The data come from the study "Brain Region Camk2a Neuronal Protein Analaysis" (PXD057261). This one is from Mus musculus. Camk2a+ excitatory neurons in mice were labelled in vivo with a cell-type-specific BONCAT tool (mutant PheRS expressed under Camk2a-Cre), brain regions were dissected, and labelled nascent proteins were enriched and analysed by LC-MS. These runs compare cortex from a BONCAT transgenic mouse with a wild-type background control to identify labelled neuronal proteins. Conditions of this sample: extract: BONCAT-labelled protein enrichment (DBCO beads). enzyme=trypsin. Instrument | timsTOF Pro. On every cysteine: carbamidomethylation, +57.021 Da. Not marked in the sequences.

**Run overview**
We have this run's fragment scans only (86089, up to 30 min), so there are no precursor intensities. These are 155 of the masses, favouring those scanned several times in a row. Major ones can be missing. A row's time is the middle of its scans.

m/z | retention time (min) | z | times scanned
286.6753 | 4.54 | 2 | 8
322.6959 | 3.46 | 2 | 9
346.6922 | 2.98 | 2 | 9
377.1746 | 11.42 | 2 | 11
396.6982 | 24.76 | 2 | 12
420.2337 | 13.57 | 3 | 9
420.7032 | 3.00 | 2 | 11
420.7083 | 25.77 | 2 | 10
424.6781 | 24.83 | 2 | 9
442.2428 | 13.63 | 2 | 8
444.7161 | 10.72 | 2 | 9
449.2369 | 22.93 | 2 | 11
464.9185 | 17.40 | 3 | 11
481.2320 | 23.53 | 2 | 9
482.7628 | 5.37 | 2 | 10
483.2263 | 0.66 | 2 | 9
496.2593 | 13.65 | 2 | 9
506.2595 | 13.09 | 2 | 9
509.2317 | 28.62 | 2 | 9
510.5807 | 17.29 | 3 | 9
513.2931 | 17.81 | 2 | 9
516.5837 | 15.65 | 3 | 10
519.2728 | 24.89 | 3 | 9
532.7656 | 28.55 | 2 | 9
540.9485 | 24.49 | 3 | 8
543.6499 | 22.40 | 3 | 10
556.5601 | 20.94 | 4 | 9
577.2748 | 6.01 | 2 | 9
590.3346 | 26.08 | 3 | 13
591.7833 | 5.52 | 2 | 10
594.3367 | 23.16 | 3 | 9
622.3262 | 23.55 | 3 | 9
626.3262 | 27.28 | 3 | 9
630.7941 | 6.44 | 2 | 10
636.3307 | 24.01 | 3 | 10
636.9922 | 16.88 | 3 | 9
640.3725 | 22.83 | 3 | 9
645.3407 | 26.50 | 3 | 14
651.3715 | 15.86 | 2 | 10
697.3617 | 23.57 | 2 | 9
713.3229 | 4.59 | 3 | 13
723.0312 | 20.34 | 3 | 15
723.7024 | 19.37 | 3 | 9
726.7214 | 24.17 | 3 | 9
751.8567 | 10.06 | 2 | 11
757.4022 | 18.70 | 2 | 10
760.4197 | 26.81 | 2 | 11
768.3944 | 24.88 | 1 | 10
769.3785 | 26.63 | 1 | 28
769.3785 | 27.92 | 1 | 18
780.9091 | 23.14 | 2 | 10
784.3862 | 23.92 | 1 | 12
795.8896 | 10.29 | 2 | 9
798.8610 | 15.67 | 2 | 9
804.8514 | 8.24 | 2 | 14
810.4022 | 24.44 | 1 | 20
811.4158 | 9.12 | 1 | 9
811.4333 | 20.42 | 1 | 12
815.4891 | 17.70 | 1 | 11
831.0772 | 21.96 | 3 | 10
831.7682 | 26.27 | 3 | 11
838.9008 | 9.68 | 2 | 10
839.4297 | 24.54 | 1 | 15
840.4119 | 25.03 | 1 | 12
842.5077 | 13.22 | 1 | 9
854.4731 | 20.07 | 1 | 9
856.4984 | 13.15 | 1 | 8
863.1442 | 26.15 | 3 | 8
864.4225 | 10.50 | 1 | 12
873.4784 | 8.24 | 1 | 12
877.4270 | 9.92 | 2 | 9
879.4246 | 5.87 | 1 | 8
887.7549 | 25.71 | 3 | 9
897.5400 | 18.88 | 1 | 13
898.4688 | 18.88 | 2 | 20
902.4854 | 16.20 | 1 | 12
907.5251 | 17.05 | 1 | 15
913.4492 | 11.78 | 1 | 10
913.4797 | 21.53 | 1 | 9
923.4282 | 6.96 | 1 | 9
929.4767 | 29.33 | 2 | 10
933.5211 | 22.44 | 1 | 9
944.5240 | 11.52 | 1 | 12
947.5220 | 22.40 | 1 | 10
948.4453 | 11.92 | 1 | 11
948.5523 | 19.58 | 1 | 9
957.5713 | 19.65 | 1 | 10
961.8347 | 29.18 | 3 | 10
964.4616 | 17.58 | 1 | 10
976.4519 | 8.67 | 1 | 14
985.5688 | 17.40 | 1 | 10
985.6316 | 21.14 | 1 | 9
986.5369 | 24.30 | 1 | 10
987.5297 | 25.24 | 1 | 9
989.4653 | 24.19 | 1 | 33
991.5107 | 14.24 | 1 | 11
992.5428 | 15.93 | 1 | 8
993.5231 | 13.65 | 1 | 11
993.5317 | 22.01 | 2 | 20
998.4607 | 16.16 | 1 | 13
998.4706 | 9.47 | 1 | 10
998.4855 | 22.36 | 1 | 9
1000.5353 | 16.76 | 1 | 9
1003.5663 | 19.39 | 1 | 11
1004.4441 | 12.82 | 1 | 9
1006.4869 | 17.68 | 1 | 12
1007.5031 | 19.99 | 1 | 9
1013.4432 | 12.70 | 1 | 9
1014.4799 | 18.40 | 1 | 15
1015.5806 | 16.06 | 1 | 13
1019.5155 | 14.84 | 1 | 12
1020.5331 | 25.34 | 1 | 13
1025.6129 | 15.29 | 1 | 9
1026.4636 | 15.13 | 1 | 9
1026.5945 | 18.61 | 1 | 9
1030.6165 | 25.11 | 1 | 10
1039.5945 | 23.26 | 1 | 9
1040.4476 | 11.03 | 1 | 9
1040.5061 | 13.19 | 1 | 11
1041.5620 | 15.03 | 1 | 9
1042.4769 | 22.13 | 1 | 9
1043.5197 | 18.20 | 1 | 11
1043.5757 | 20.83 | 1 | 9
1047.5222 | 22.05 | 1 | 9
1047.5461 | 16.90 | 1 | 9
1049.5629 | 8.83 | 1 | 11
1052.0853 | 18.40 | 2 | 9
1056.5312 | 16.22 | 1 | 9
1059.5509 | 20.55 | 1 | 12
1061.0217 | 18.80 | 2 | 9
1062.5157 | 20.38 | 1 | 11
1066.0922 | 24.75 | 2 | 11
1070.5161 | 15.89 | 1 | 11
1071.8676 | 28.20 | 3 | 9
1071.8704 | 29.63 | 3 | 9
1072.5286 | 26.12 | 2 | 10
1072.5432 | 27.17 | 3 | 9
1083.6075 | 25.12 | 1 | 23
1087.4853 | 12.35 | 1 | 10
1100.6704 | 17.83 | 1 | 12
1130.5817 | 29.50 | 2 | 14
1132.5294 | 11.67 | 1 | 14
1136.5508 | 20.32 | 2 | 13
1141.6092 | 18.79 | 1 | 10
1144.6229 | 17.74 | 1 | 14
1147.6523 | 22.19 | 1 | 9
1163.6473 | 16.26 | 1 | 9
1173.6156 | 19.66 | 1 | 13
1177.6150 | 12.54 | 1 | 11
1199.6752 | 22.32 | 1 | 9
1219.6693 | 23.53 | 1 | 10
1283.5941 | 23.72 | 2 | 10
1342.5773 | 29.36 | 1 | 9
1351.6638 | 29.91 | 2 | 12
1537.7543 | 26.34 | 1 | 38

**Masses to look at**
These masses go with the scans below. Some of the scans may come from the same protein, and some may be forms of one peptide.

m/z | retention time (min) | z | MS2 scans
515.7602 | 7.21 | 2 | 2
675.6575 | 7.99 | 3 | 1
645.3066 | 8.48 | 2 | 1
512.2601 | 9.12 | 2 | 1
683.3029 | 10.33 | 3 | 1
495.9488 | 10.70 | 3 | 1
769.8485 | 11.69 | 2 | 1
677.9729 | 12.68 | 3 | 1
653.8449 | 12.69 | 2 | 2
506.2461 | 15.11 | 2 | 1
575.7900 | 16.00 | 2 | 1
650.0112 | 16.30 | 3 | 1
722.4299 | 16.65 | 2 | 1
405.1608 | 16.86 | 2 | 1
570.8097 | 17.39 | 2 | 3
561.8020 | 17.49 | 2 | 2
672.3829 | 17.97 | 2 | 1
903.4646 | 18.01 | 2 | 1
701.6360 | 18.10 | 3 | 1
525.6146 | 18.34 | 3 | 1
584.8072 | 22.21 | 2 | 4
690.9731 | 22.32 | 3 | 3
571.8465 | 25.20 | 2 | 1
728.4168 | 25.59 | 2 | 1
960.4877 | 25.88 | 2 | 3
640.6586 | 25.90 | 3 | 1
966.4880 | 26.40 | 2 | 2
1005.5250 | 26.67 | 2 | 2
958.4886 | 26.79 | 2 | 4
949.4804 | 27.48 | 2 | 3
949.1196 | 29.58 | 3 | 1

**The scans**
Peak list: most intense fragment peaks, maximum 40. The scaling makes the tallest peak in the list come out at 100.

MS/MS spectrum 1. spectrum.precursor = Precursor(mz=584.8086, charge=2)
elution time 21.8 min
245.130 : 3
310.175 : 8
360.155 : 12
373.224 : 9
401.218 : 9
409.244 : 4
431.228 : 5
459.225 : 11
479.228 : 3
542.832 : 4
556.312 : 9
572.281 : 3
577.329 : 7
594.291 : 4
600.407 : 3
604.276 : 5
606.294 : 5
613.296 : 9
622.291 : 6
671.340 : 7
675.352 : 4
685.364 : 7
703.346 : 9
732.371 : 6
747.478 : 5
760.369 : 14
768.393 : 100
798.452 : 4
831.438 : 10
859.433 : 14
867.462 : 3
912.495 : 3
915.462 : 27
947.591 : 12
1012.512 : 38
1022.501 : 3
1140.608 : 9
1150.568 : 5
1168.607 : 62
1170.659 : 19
Peak annotations:
mz,ion
245.13,int. PF
310.18,y2
360.16,int. FPD
373.22,a3
401.22,b3
409.24,y3
459.23,int. PDFV
556.31,y4
604.28,int. PFPDF
613.30,b5
622.29,int. PDFVY
671.34,y5
703.35,int. PFPDFV
732.37,a6
760.37,b6
768.39,y6
831.44,a7
859.43,b7
915.46,y7
1012.51,y8
1022.50,b8
1168.61,prec
Sequence: [Formyl]-KPFPDFVYK
Estimated confidence: fairly high, 85%
Runners-up: none found
Protein: Dihydropyrimidinase-related protein 2 (Dpysl2, O08553)

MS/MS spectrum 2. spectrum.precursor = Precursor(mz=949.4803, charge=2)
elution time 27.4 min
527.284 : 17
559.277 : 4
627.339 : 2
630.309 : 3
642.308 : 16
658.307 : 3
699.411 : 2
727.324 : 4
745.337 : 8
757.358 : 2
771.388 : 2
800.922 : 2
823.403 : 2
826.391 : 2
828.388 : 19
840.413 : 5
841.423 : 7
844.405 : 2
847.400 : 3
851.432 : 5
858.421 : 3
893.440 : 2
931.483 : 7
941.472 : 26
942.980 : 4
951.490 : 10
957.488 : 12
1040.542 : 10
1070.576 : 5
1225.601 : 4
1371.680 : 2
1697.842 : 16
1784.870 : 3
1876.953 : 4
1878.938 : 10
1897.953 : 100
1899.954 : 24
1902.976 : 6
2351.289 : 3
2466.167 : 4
Peak annotations:
mz,ion
527.28,y5
559.28,b6
630.31,b7
642.31,y6
727.32,b8-18
745.34,b8
828.39,y7
840.41,b9-18
858.42,b9
941.47,y8
957.49,b10
1040.54,y9
1070.58,b11
1371.68,b13
1697.84,y16
1784.87,y17
1897.95,prec
Sequence: ISVGSDADLVIWDPD[Dehydrated]SVK
Estimated confidence: low, 50%
Runners-up: ISVGSDADLVIWDPDS[Dehydrated]VK [very low, 35%]
Too few site-determining ions to place the modification firmly.
Protein: Dihydropyrimidinase-related protein 2 (Dpysl2, O08553)

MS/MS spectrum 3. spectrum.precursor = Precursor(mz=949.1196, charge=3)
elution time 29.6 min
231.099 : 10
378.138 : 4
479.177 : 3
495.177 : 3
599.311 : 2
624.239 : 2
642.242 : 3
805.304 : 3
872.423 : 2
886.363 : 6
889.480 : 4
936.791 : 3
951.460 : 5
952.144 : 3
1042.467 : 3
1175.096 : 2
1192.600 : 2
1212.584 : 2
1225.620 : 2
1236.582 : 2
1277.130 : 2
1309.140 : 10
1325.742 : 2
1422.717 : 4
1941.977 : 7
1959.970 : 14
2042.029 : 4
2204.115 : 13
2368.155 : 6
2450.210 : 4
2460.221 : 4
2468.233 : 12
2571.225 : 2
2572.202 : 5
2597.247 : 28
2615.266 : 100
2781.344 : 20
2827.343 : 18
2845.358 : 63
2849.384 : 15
Peak annotations:
mz,ion
231.10,y2
378.14,y3
479.18,y4
495.18,b4
624.24,b5-18
642.24,b5
805.30,b6
886.36,y7
1042.47,y8
1175.10,b19-18^2+
1212.58,y10
1225.62,b20-18^2+
1422.72,y12
1941.98,y16
1959.97,b16
2204.12,b18
2450.21,b20-18
2468.23,b20
2597.25,b21-18
2615.27,b21
2845.36,prec
Sequence: YDTDFYVLDKYPLAVRPFYTM[Oxidation]PD
Estimated confidence: high, 99%
Runners-up: none found
Protein: Aspartate--tRNA ligase, cytoplasmic (Dars1, Q922B2)

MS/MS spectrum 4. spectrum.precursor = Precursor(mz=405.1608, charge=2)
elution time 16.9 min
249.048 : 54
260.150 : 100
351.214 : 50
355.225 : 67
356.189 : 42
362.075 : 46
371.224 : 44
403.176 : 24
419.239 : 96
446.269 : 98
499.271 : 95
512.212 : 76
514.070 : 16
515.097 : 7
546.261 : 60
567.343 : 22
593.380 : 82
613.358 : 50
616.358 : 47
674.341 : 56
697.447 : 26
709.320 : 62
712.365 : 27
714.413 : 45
Peak annotations: none
Sequence: none found

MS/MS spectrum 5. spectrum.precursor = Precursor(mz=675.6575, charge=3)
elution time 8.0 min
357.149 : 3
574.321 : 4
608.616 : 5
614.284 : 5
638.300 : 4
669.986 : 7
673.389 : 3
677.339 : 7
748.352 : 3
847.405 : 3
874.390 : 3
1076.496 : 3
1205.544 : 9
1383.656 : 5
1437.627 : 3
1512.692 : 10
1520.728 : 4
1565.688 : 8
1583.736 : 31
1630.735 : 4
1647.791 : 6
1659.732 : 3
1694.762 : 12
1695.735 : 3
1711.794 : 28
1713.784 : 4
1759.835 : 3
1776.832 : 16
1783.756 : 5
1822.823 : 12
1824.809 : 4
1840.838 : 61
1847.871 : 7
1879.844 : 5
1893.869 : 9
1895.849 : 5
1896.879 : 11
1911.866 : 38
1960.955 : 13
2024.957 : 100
Peak annotations: none
Sequence: not identified

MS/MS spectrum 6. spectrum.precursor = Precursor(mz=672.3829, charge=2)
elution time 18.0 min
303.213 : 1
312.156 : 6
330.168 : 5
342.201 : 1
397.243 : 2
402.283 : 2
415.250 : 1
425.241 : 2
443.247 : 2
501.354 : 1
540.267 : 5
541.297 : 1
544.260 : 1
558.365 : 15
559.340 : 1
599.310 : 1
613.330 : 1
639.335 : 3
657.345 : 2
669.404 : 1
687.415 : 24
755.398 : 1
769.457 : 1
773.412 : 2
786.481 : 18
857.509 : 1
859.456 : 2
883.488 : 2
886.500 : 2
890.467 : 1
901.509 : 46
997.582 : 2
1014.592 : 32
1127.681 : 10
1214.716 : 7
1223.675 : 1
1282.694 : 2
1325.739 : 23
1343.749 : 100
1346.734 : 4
Peak annotations:
mz,ion
303.21,y2
312.16,b3-18
330.17,b3
342.20,int. IID
402.28,y3
425.24,b4-18
443.25,b4
501.35,y4
540.27,b5-18
558.37,y5
639.34,b6-18
657.35,b6
669.40,y6-18
687.42,y6
769.46,y7-17
786.48,y7
883.49,y8-18
901.51,y8
997.58,y9-17
1014.59,y9
1127.68,y10
1214.72,y11
1343.75,prec
Sequence: ESIIDVEGVVRK
Estimated confidence: high, 99%
Runners-up: none found
Protein: Aspartate--tRNA ligase, cytoplasmic (Dars1, Q922B2)

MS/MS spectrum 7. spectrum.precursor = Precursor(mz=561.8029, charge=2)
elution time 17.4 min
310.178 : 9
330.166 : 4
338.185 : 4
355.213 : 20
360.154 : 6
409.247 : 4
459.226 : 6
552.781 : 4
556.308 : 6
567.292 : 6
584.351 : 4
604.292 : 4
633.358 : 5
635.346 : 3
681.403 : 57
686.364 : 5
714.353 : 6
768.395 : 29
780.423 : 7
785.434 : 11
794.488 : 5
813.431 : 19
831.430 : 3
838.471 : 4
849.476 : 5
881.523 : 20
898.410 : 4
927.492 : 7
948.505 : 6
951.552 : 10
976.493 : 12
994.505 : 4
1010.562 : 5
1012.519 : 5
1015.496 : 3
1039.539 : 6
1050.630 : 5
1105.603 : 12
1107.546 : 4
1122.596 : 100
Peak annotations: none
Sequence: no peptide assigned

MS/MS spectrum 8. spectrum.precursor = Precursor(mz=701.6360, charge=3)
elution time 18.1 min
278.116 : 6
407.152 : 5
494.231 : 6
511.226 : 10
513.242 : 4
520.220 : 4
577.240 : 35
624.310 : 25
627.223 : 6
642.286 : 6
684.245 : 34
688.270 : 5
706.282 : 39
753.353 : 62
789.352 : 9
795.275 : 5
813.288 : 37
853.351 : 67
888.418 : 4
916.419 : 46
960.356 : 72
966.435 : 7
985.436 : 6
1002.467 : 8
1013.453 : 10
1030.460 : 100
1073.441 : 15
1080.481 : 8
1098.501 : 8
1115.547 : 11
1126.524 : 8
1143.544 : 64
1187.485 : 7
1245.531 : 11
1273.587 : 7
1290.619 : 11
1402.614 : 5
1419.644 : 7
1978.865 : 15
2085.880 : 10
Peak annotations:
mz,ion
278.12,int. YN
407.15,y6^2+
511.23,b5
624.31,b6
627.22,y4
684.25,y5
753.35,b7
795.28,y6-18
813.29,y6
888.42,a8
916.42,b8
960.36,y7
1002.47,a9
1030.46,b9
1073.44,y8
1115.55,a10
1126.52,b10-17
1143.54,b10
1187.49,y9
1273.59,b11-17
1290.62,b11
1419.64,b12
Sequence: THNSALEYNIFEGM[Dioxidation]ECR
Estimated confidence: fairly high, 85%
Runners-up: none found
Protein: Dihydropyrimidinase-related protein 2 (Dpysl2, O08553)

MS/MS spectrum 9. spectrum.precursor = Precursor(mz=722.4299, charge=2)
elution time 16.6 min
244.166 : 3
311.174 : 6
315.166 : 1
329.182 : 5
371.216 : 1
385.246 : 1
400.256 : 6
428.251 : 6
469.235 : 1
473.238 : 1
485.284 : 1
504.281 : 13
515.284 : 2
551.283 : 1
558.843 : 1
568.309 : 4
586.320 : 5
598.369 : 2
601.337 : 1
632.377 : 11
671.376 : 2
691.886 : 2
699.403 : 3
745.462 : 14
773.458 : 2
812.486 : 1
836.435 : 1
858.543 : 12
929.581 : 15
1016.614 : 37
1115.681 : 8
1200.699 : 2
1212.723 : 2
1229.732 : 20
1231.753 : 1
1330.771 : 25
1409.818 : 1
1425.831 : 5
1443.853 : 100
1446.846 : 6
Peak annotations:
mz,ion
244.17,y2
311.17,b3-18
315.17,int. TNV
329.18,b3
385.25,int. SAII
400.26,a4
428.25,b4
504.28,y4
515.28,b5
568.31,b6-18
586.32,b6
632.38,y5
699.40,b7
745.46,y6
812.49,b8
858.54,y7
929.58,y8
1016.61,y9
1115.68,y10
1200.70,b11
1229.73,y11
1330.77,y12
1443.85,prec
Sequence: ITNVSAIIKPYPK
Estimated confidence: high, 99%
Runners-up: none found
Protein: Phosphatidylinositol 4-kinase alpha (Pi4ka, E9Q3L2)

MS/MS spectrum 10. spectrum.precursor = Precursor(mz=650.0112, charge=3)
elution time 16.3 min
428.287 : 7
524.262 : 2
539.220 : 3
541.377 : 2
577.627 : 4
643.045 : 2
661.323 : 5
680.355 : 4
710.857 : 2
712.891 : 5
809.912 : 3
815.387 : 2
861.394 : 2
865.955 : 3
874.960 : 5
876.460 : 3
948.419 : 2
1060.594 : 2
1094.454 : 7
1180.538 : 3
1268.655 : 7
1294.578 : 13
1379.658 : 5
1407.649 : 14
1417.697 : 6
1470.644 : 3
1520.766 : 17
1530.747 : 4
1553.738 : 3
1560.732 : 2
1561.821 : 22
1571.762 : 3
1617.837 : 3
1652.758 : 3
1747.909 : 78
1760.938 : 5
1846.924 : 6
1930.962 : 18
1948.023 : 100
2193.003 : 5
Peak annotations:
mz,ion
428.29,y4
524.26,b4
541.38,y5
680.36,b5
712.89,y12^2+
865.96,b14^2+
1268.66,y11
1294.58,b10
1379.66,a11
1407.65,b11
1520.77,b12
1561.82,y13
1747.91,y14
1948.02,prec
Sequence: TVWHRPQNCDIIPLAK
Estimated confidence: high, 99%
Runners-up: none found
Protein: Rho GTPase-activating protein 39 (Arhgap39, P59281)

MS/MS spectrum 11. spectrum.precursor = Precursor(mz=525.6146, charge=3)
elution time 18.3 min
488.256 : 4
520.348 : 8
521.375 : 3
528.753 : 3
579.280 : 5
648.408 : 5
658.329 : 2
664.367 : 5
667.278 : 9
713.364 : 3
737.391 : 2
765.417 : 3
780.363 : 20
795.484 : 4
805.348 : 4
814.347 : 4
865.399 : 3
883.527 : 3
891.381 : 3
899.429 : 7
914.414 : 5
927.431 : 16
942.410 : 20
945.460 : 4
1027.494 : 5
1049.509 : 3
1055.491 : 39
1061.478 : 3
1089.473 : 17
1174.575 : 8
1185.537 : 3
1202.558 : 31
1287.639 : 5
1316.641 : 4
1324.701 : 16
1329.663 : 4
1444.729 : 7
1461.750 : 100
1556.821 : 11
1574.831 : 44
Peak annotations:
mz,ion
520.35,y4
648.41,y5
658.33,b10^2+
780.36,b6
795.48,y6
927.43,b7
1027.49,a8
1055.49,b8
1185.54,b9-17
1202.56,b9
1324.70,y10
1444.73,y11-17
1461.75,y11
1574.83,prec
Sequence: IHREEDFQFILK
Estimated confidence: high, 99%
Runners-up: none found
Protein: Protein HID1 (Hid1, Q8R1F6)

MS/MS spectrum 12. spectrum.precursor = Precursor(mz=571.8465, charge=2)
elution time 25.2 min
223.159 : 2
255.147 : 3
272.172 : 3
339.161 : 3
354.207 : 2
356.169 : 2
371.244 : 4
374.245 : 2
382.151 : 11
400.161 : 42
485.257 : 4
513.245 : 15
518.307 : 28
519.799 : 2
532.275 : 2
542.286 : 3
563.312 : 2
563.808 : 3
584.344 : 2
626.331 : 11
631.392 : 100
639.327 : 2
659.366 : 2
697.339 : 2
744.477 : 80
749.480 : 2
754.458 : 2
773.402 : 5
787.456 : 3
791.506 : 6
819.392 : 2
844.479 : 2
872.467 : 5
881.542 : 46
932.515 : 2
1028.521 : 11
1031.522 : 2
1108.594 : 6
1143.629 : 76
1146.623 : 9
Peak annotations: none
Sequence: unidentified

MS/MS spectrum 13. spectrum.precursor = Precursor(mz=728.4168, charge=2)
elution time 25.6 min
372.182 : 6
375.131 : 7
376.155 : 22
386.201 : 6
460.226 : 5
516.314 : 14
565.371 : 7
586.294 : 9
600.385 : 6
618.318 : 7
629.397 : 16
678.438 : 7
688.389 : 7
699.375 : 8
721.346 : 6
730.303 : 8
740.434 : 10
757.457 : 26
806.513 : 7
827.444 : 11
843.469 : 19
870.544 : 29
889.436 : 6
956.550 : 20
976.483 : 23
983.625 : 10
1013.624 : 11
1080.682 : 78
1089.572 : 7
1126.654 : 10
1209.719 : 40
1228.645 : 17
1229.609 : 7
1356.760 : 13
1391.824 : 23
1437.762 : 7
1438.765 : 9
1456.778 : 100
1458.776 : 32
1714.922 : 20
Peak annotations:
mz,ion
376.16,b3
386.20,y3-17
516.31,y4
565.37,int. PILQI
586.29,b5
629.40,y5
699.38,b6
740.43,y6-17
757.46,y6
827.44,b7
870.54,y7
983.63,y8
1080.68,y9
1209.72,y10
1356.76,y11
Sequence: VM[Oxidation]EPILQILQQK
Estimated confidence: high, 99%
Runners-up: none found
Protein: Phosphatidylinositol 4-kinase alpha (Pi4ka, E9Q3L2)

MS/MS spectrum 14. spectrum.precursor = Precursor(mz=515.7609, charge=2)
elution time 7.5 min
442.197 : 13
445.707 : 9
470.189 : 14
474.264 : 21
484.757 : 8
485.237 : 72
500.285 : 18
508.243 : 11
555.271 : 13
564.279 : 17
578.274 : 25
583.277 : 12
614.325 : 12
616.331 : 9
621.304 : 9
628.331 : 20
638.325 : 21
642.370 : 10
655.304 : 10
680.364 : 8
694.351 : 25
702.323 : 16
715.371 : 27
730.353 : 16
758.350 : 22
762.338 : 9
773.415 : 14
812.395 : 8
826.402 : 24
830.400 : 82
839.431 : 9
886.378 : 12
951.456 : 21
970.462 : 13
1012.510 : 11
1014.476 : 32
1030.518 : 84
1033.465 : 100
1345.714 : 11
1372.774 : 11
Peak annotations: none
Sequence: unidentified

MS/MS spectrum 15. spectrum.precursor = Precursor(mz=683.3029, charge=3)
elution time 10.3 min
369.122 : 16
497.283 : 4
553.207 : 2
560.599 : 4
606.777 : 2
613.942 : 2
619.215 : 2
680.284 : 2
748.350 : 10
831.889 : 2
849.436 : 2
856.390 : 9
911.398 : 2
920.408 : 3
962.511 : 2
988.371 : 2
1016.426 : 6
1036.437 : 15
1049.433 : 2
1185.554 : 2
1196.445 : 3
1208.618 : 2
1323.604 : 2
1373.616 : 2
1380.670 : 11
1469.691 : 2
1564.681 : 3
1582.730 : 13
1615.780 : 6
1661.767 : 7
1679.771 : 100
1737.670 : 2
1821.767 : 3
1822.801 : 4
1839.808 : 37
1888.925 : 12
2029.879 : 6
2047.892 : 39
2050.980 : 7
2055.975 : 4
Peak annotations:
mz,ion
369.12,b3
553.21,b5
560.60,y15^3+
613.94,y16^3+
748.35,y13^2+
849.44,y7
911.40,y16-18^2+
920.41,y16^2+
962.51,y8
1208.62,y10
1380.67,y12
1582.73,y14
1615.78,y15-64
1661.77,y15-18
1679.77,y15
1839.81,y16
2047.89,prec
Sequence: [Gln->pyro-Glu]-QPCPSDGDM[Oxidation]VIDEDKSKK
Estimated confidence: fairly high, 90%
Runners-up: none found
Protein: PC4 and SFRS1-interacting protein (Psip1, Q99JF8)

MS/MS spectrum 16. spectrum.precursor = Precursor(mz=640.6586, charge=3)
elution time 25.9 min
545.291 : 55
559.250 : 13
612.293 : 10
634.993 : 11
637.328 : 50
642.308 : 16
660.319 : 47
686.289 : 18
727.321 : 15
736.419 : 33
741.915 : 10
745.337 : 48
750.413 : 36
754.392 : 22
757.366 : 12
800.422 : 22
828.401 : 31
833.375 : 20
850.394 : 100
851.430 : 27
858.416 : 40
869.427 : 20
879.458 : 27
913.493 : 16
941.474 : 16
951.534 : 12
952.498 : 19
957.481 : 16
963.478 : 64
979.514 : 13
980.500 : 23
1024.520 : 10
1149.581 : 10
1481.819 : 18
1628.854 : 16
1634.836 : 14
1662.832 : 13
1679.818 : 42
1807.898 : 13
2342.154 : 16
Peak annotations:
mz,ion
545.29,y5
612.29,b7-18
642.31,y6-18
660.32,y6
727.32,b8-18
745.34,b8
833.38,y7-17
850.39,y7
851.43,y16-18^2+
858.42,b9
957.48,b10
963.48,y8
Sequence: ISVGSDADLVIW[Trp->Kynurenin]DPDSVK
Estimated confidence: low, 40%
Runners-up: none found
Protein: Dihydropyrimidinase-related protein 2 (Dpysl2, O08553), if the peptide is right

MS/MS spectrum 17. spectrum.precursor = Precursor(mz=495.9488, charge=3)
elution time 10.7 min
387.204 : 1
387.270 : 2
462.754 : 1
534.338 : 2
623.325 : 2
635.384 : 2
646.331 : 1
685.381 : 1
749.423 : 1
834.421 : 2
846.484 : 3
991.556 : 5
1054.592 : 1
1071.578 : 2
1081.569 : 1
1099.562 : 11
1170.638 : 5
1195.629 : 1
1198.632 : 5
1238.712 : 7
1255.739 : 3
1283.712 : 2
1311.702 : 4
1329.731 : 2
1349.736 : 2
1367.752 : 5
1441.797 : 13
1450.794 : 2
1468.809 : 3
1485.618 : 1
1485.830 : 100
Peak annotations:
mz,ion
387.20,b3
387.27,y3
534.34,y4
623.33,b5-17
635.38,y5
749.42,y6
834.42,b7-17
846.48,y7
1081.57,b9-18
1099.56,b9
1170.64,a10
1198.63,b10
1238.71,y10-17
1255.74,y10
1283.71,a11
1311.70,b11
1367.75,y11-17
1485.83,prec
Sequence: TERPRPNTFVIR
Estimated confidence: high, 99%
Runners-up: none found
Protein: RAC-beta serine/threonine-protein kinase (Akt2, Q60823)

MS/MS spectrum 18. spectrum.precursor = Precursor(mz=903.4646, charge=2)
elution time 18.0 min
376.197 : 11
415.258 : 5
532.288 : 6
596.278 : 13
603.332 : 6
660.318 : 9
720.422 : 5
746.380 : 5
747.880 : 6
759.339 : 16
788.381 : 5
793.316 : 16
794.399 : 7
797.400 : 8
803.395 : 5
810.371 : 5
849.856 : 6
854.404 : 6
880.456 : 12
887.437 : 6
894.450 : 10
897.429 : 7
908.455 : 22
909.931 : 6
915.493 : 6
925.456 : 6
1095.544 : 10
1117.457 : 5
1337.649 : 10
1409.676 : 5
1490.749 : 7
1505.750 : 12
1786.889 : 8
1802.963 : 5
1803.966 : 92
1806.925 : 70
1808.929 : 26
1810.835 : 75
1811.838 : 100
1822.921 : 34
Peak annotations:
mz,ion
415.26,b4
720.42,y6
794.40,b8-18
803.40,y14^2+
880.46,y7
894.45,prec-18^2+
1095.54,y9
Sequence: SITIAN[Ammonia-loss]QTNCPLYVTK
Estimated confidence: very low, 20%
Runners-up: SITIANQ[Ammonia-loss]TNCPLYVTK [very low, 10%]
Too few site-determining ions to place the modification firmly.
Protein: Dihydropyrimidinase-related protein 2 (Dpysl2, O08553), if the peptide is right

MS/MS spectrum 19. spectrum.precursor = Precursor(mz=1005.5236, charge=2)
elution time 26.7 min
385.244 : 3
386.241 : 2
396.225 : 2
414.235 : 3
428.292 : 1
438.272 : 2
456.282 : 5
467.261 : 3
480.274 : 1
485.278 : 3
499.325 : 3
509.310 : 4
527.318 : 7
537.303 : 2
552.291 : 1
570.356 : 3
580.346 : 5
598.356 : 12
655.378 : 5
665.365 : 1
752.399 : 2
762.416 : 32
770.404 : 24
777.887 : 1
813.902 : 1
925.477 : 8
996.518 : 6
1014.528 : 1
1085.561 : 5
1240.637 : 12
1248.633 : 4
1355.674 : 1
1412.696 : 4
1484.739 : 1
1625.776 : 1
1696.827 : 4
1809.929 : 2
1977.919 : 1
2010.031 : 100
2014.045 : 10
Peak annotations:
mz,ion
385.24,b4
438.27,b5-18
456.28,b5
499.33,a6
509.31,b6-18
527.32,b6
537.30,y5
580.35,b7-18
598.36,b7
655.38,b8
665.37,y7
752.40,b9-18
762.42,y8
770.40,b9
777.89,y16^2+
925.48,y9
996.52,y10
1014.53,b11
1085.56,b12
1240.64,y12
1248.63,b13
1355.67,y13
1412.70,y14
1625.78,y17
1696.83,y18
1809.93,y19
2010.03,prec
Sequence: LSLAAAAGDPFAYPGAGGLYK
Estimated confidence: high, 99%
Runners-up: none found
Protein: SRC kinase signaling inhibitor 1 (Srcin1, A0A571BDG0)

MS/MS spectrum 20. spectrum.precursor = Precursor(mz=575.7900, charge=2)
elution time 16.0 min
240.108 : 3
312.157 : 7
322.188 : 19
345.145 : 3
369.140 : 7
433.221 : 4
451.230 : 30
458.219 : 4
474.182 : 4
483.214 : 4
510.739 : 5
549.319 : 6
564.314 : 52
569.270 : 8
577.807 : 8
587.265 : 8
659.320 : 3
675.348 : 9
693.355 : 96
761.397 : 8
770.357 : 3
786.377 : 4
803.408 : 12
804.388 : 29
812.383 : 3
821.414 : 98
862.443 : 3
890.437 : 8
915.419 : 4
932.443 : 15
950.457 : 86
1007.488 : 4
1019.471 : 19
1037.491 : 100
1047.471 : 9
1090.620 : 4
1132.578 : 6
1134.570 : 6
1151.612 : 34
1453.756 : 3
Peak annotations:
mz,ion
312.16,b3-18
322.19,y2
433.22,y3-18
451.23,y3
458.22,b4
474.18,int. SEQE
510.74,y8-17^2+
564.31,y4
587.27,b5
675.35,y5-18
693.36,y5
803.41,y6-18
804.39,y6-17
821.41,y6
932.44,y7-18
950.46,y7
1019.47,y8-18
1037.49,y8
Sequence: LSEQELEFR
Estimated confidence: high, 99%
Runners-up: none found
Protein: MICOS complex subunit Mic60 (Immt, Q8CAQ8)

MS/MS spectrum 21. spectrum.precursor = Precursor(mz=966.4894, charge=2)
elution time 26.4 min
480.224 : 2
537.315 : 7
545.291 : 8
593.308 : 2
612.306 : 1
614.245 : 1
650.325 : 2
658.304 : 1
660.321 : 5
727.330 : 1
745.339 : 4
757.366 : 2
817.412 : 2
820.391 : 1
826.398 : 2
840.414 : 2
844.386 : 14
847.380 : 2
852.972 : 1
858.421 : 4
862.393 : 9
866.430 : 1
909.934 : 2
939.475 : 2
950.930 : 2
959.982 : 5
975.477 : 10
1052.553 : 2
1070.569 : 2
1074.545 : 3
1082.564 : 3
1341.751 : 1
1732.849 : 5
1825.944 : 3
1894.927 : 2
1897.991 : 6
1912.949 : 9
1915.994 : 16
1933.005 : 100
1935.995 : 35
Peak annotations:
mz,ion
545.29,y5
612.31,b7-18
660.32,y6
727.33,b8-18
745.34,b8
840.41,b9-18
844.39,y7-18
858.42,b9
862.39,y7
866.43,y16^2+
909.93,y17^2+
939.48,b10-18
975.48,y8
1052.55,b11-18
1070.57,b11
1074.55,y9
Sequence: ISVGSDADLVIW[Oxidation]DPDSVK
Estimated confidence: low, 40%
Runners-up: none found
Protein: Dihydropyrimidinase-related protein 2 (Dpysl2, O08553), if the peptide is right

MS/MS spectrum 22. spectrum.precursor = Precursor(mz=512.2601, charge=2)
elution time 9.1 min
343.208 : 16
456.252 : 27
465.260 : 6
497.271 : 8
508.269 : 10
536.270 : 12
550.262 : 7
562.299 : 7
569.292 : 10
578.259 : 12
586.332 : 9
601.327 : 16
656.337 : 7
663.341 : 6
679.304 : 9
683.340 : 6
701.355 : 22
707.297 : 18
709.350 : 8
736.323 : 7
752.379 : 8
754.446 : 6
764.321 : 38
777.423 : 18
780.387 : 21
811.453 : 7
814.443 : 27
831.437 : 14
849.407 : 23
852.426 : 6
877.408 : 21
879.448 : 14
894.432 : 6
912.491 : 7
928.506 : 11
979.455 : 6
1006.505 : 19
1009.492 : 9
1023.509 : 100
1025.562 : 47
Peak annotations: none
Sequence: no confident match

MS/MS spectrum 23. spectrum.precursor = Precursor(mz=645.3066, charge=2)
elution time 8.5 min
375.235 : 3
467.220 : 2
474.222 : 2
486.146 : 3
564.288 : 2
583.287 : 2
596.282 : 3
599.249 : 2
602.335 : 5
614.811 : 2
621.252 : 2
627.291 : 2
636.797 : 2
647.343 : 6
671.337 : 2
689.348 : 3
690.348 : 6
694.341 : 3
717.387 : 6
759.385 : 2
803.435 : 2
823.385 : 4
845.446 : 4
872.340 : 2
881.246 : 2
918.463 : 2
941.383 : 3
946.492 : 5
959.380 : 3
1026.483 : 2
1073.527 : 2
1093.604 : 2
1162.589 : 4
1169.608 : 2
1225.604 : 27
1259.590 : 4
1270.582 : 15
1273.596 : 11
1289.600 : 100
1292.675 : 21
Peak annotations:
mz,ion
467.22,b4
636.80,prec-17^2+
694.34,y6
759.39,y7-64
823.39,y7
872.34,b7
959.38,b8
1289.60,prec
Sequence: QE[Dehydrated]QVEM[Oxidation]ESLAK
Estimated confidence: very low, 35%
Runners-up: none found
Protein: MICOS complex subunit Mic60 (Immt, Q8CAQ8), if the peptide is right

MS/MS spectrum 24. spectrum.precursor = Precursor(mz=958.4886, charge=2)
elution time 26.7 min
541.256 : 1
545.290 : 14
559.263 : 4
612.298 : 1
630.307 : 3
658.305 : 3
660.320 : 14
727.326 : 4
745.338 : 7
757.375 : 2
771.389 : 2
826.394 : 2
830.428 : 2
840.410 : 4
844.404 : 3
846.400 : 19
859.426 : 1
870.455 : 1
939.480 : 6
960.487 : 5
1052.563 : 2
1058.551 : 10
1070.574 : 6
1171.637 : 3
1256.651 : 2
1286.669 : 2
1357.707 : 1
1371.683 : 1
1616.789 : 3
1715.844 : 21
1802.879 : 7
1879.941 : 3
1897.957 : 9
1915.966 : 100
Peak annotations:
mz,ion
541.26,b6-18
545.29,y5
612.30,b7-18
630.31,b7
660.32,y6
727.33,b8-18
745.34,b8
771.39,y14-18^2+
840.41,b9-18
846.40,y7
939.48,b10-18
1052.56,b11-18
1058.55,y9
1070.57,b11
1171.64,y10
1256.65,b12
1286.67,y11
1357.71,y12
1371.68,b13
1616.79,y15
1715.84,y16
1802.88,y17
1915.97,prec
Sequence: ISVGSDADLVIWDPDSVK
Estimated confidence: high, 99%
Runners-up: none found
Protein: Dihydropyrimidinase-related protein 2 (Dpysl2, O08553)

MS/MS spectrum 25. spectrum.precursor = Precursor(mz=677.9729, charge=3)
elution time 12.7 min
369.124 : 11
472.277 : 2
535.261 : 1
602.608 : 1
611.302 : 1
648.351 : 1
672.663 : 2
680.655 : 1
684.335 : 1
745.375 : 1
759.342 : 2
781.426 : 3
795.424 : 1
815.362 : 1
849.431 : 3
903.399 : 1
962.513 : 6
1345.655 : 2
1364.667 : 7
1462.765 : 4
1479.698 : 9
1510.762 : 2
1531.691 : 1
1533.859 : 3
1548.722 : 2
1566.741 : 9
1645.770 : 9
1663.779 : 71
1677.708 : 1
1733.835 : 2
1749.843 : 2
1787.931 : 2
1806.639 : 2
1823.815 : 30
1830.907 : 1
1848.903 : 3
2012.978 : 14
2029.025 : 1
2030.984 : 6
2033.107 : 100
Against scan 15, the neutral mass is about 15.99 Da lighter. Shared peaks include scan 15's b3, y7 and y8. Shifted by that mass: scan 15's y12 to 1364.67, y14 to 1566.74, y15 to 1663.78, y16 to 1823.82.
Peak annotations:
mz,ion
369.12,b3
849.43,y7
903.40,y16-18^2+
962.51,y8
1364.67,y12
1479.70,y13
1548.72,y14-18
1566.74,y14
1645.77,y15-18
1663.78,y15
1823.82,y16
Sequence: [Gln->pyro-Glu]-QPCPSDGDMVIDEDKSKK
Estimated confidence: fairly high, 90%
Runners-up: none found
Protein: PC4 and SFRS1-interacting protein (Psip1, Q99JF8)

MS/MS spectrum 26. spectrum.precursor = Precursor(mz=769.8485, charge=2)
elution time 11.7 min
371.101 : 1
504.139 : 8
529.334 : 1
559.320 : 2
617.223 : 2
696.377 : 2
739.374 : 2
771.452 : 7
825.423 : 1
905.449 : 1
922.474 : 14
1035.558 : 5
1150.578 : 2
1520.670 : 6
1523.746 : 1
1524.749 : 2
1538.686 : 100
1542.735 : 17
Peak annotations: none
Sequence: AFSEDEALAQQDSK
Estimated confidence: low, 40%
Runners-up: none found
Protein: Rho GTPase-activating protein 39 (Arhgap39, P59281), if the peptide is right

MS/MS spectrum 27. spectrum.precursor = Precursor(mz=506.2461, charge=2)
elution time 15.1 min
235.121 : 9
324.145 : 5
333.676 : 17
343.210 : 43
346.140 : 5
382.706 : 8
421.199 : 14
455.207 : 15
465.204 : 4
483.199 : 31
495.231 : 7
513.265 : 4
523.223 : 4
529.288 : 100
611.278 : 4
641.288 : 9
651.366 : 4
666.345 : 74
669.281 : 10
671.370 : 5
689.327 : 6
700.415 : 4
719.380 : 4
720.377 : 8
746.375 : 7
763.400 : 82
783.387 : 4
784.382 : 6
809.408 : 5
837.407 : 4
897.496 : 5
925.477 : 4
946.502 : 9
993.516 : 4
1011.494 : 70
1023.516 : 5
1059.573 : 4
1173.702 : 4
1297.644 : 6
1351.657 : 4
Peak annotations:
mz,ion
235.12,int. PH
324.15,int. HW
333.68,y5^2+
343.21,y3
346.14,b3
421.20,int. PHW
455.21,a4
483.20,b4
529.29,y4
641.29,a5
666.35,y5
669.28,b5
746.38,y6-17
763.40,y6
Sequence: [Formyl]-GYPHWPAR
Estimated confidence: medium, 75%
Runners-up: none found
Protein: PC4 and SFRS1-interacting protein (Psip1, Q99JF8) (or a close relative), if the peptide is right

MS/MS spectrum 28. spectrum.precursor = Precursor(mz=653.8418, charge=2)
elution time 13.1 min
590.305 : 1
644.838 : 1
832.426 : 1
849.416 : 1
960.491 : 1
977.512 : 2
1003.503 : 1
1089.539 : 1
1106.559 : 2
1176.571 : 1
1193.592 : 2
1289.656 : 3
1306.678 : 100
Compared with scan 20, this peptide measures about 156.10 Da heavier. Shifted by that mass: that scan's y6 to 977.51 (y7 here), y7 to 1106.56 (y8 here), y8 to 1193.59 (y9 here).
Peak annotations:
mz,ion
590.31,y4-17
644.84,prec-18^2+
832.43,y6-17
960.49,y7-17
977.51,y7
1089.54,y8-17
1106.56,y8
1176.57,y9-17
1193.59,y9
1306.68,prec
Sequence: LSEQELEFRR
Estimated confidence: fairly high, 90%
Runners-up: none found
Protein: MICOS complex subunit Mic60 (Immt, Q8CAQ8)

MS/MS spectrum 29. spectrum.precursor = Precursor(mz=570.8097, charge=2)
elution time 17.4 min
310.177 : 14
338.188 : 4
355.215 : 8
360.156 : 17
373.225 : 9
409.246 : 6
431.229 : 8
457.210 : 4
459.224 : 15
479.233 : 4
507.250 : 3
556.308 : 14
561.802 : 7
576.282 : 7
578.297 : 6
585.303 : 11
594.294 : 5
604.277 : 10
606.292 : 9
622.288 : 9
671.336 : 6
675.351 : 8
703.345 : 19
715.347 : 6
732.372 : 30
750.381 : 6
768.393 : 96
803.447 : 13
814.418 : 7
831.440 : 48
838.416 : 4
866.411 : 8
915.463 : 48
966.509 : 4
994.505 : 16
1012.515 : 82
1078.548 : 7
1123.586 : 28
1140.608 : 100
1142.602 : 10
Relative to scan 1, the neutral mass is about 28.00 Da lighter. Shared peaks include scan 1's y2, y3, y4, y5, y6, y7 and y8. Moved by the same mass: scan 1's b3 to 373.23, b5 to 585.30, b6 to 732.37, b7 to 831.44, b8 to 994.51.
Peak annotations:
mz,ion
310.18,y2
355.22,b3-18
360.16,int. FPD
373.23,b3
409.25,y3
457.21,int. PFPD
459.22,int. PDFV
556.31,y4
561.80,prec-18^2+
585.30,b5
604.28,int. PFPDF
622.29,int. PDFVY
671.34,y5
703.35,int. PFPDFV
715.35,b6-17
732.37,b6
750.38,y6-18
768.39,y6
803.45,a7
814.42,b7-17
831.44,b7
915.46,y7
966.51,a8
994.51,b8
1012.52,y8
1140.61,prec
Sequence: KPFPDFVYK
Estimated confidence: high, 99%
Runners-up: none found
Protein: Dihydropyrimidinase-related protein 2 (Dpysl2, O08553)

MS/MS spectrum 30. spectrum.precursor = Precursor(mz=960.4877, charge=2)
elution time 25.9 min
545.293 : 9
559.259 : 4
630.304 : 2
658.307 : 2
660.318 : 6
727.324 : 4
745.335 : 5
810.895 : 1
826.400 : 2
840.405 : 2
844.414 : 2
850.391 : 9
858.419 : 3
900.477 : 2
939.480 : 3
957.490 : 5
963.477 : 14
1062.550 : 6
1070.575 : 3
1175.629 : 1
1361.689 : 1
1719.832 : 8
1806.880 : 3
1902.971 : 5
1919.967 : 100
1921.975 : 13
Against scan 24, this peptide measures about 4.00 Da heavier. Recurring here: that scan's b7, b8, b11, y5 and y6. Moved by the same mass: scan 24's y7 to 850.39, y9 to 1062.55, y10 to 1175.63, y12 to 1361.69, y16 to 1719.83.
Peak annotations:
mz,ion
545.29,y5
630.30,b7
660.32,y6
727.32,b8-18
745.34,b8
810.90,y15^2+
840.41,b9-18
850.39,y7
858.42,b9
939.48,b10-18
957.49,b10
963.48,y8
1062.55,y9
1070.58,b11
1175.63,y10
1361.69,y12
1719.83,y16
1806.88,y17
1919.97,prec
Sequence: ISVGSDADLVIW[Trp->Kynurenin]DPDSVK
Estimated confidence: fairly high, 90%
Runners-up: none found
Protein: Dihydropyrimidinase-related protein 2 (Dpysl2, O08553)

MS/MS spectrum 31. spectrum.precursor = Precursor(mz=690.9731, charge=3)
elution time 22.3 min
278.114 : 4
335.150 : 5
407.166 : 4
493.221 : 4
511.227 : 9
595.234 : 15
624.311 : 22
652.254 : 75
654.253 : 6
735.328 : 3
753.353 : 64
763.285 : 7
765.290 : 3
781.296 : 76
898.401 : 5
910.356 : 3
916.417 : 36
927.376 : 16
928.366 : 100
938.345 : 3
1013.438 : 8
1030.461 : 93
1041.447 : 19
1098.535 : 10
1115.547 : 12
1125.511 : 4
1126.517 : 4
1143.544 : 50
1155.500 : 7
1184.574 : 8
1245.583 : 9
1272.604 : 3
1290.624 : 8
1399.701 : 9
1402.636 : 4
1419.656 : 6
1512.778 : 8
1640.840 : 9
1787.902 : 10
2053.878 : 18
Against scan 8, the neutral mass is about 31.99 Da lighter. The peaks in common include that scan's b5, b6, b7, b8, b9, b10, b11 and b12. Moved by the same mass: that scan's y4 to 595.23, y5 to 652.25, y6 to 781.30, y7 to 928.37, y8 to 1041.45.
Peak annotations:
mz,ion
278.11,int. YN
335.15,y2
493.22,b5-18
511.23,b5
595.23,y4
624.31,b6
652.25,y5
753.35,b7
763.29,y6-18
781.30,y6
898.40,b8-18
910.36,y7-18
916.42,b8
928.37,y7
1013.44,b9-17
1030.46,b9
1041.45,y8
1115.55,a10
1126.52,b10-17
1143.54,b10
1155.50,y9
1272.60,b11-18
1290.62,b11
1402.64,b12-17
1419.66,b12
Sequence: THNSALEYNIFEGMECR
Estimated confidence: high, 99%
Runners-up: none found
Protein: Dihydropyrimidinase-related protein 2 (Dpysl2, O08553)

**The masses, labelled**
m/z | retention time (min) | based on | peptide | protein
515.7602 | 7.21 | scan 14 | unassigned | -
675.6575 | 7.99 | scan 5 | unassigned | -
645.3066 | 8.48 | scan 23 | QE[Dehydrated]QVEM[Oxidation]ESLAK (only a guess) | Immt, if the peptide is right
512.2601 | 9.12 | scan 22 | unassigned | -
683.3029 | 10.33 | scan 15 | [Gln->pyro-Glu]-QPCPSDGDM[Oxidation]VIDEDKSKK | Psip1
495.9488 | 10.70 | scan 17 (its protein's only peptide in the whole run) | TERPRPNTFVIR | Akt2 (rests on one peptide)
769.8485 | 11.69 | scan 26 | AFSEDEALAQQDSK (only a guess) | Arhgap39, if the peptide is right
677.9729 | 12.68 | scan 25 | [Gln->pyro-Glu]-QPCPSDGDMVIDEDKSKK | Psip1
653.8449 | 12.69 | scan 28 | LSEQELEFRR | Immt
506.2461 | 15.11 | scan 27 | [Formyl]-GYPHWPAR (uncertain) | Psip1 (or a close relative), if the peptide is right
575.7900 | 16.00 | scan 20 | LSEQELEFR | Immt
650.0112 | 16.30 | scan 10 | TVWHRPQNCDIIPLAK | Arhgap39
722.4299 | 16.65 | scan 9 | ITNVSAIIKPYPK | Pi4ka
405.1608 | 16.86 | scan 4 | unassigned | -
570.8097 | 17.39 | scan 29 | KPFPDFVYK | Dpysl2
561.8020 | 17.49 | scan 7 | unassigned | -
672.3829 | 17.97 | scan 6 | ESIIDVEGVVRK | Dars1
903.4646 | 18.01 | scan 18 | SITIAN[Ammonia-loss]QTNCPLYVTK (only a guess) | Dpysl2, if the peptide is right
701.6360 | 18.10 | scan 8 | THNSALEYNIFEGM[Dioxidation]ECR | Dpysl2
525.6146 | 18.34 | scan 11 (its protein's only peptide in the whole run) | IHREEDFQFILK | Hid1 (rests on one peptide)
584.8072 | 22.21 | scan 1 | [Formyl]-KPFPDFVYK | Dpysl2
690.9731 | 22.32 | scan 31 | THNSALEYNIFEGMECR | Dpysl2
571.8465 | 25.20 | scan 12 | unassigned | -
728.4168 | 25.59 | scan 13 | VM[Oxidation]EPILQILQQK | Pi4ka
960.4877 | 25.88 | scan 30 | ISVGSDADLVIW[Trp->Kynurenin]DPDSVK | Dpysl2
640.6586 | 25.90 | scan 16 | ISVGSDADLVIW[Trp->Kynurenin]DPDSVK (only a guess) | Dpysl2, if the peptide is right
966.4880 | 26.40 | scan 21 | ISVGSDADLVIW[Oxidation]DPDSVK (only a guess) | Dpysl2, if the peptide is right
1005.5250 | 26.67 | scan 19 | LSLAAAAGDPFAYPGAGGLYK | Srcin1
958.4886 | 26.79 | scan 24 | ISVGSDADLVIWDPDSVK | Dpysl2
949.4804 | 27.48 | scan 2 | ISVGSDADLVIWDPD[Dehydrated]SVK (site uncertain) | Dpysl2
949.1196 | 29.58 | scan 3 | YDTDFYVLDKYPLAVRPFYTM[Oxidation]PD | Dars1

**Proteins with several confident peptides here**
- Scans 1, 2, 8, 24, 29, 30 and 31: 3 peptides of Dihydropyrimidinase-related protein 2 (Dpysl2, O08553). These scans cover residues 401-418, 424-440 and 472-480 of its 572 residues. Scans 16, 18 and 21 may belong here too.
- Scans 3 and 6: 2 peptides of Aspartate--tRNA ligase, cytoplasmic (Dars1, Q922B2). These scans cover residues 111-122 and 384-406 of its 501 residues.
- Scans 9 and 13: 2 peptides of Phosphatidylinositol 4-kinase alpha (Pi4ka, E9Q3L2). These scans cover residues 636-647 and 1744-1756 of its 2105 residues.
- Scans 20 and 28: 2 peptides of MICOS complex subunit Mic60 (Immt, Q8CAQ8). These scans cover residues 516-525 of its 757 residues. Scan 23 may belong here too.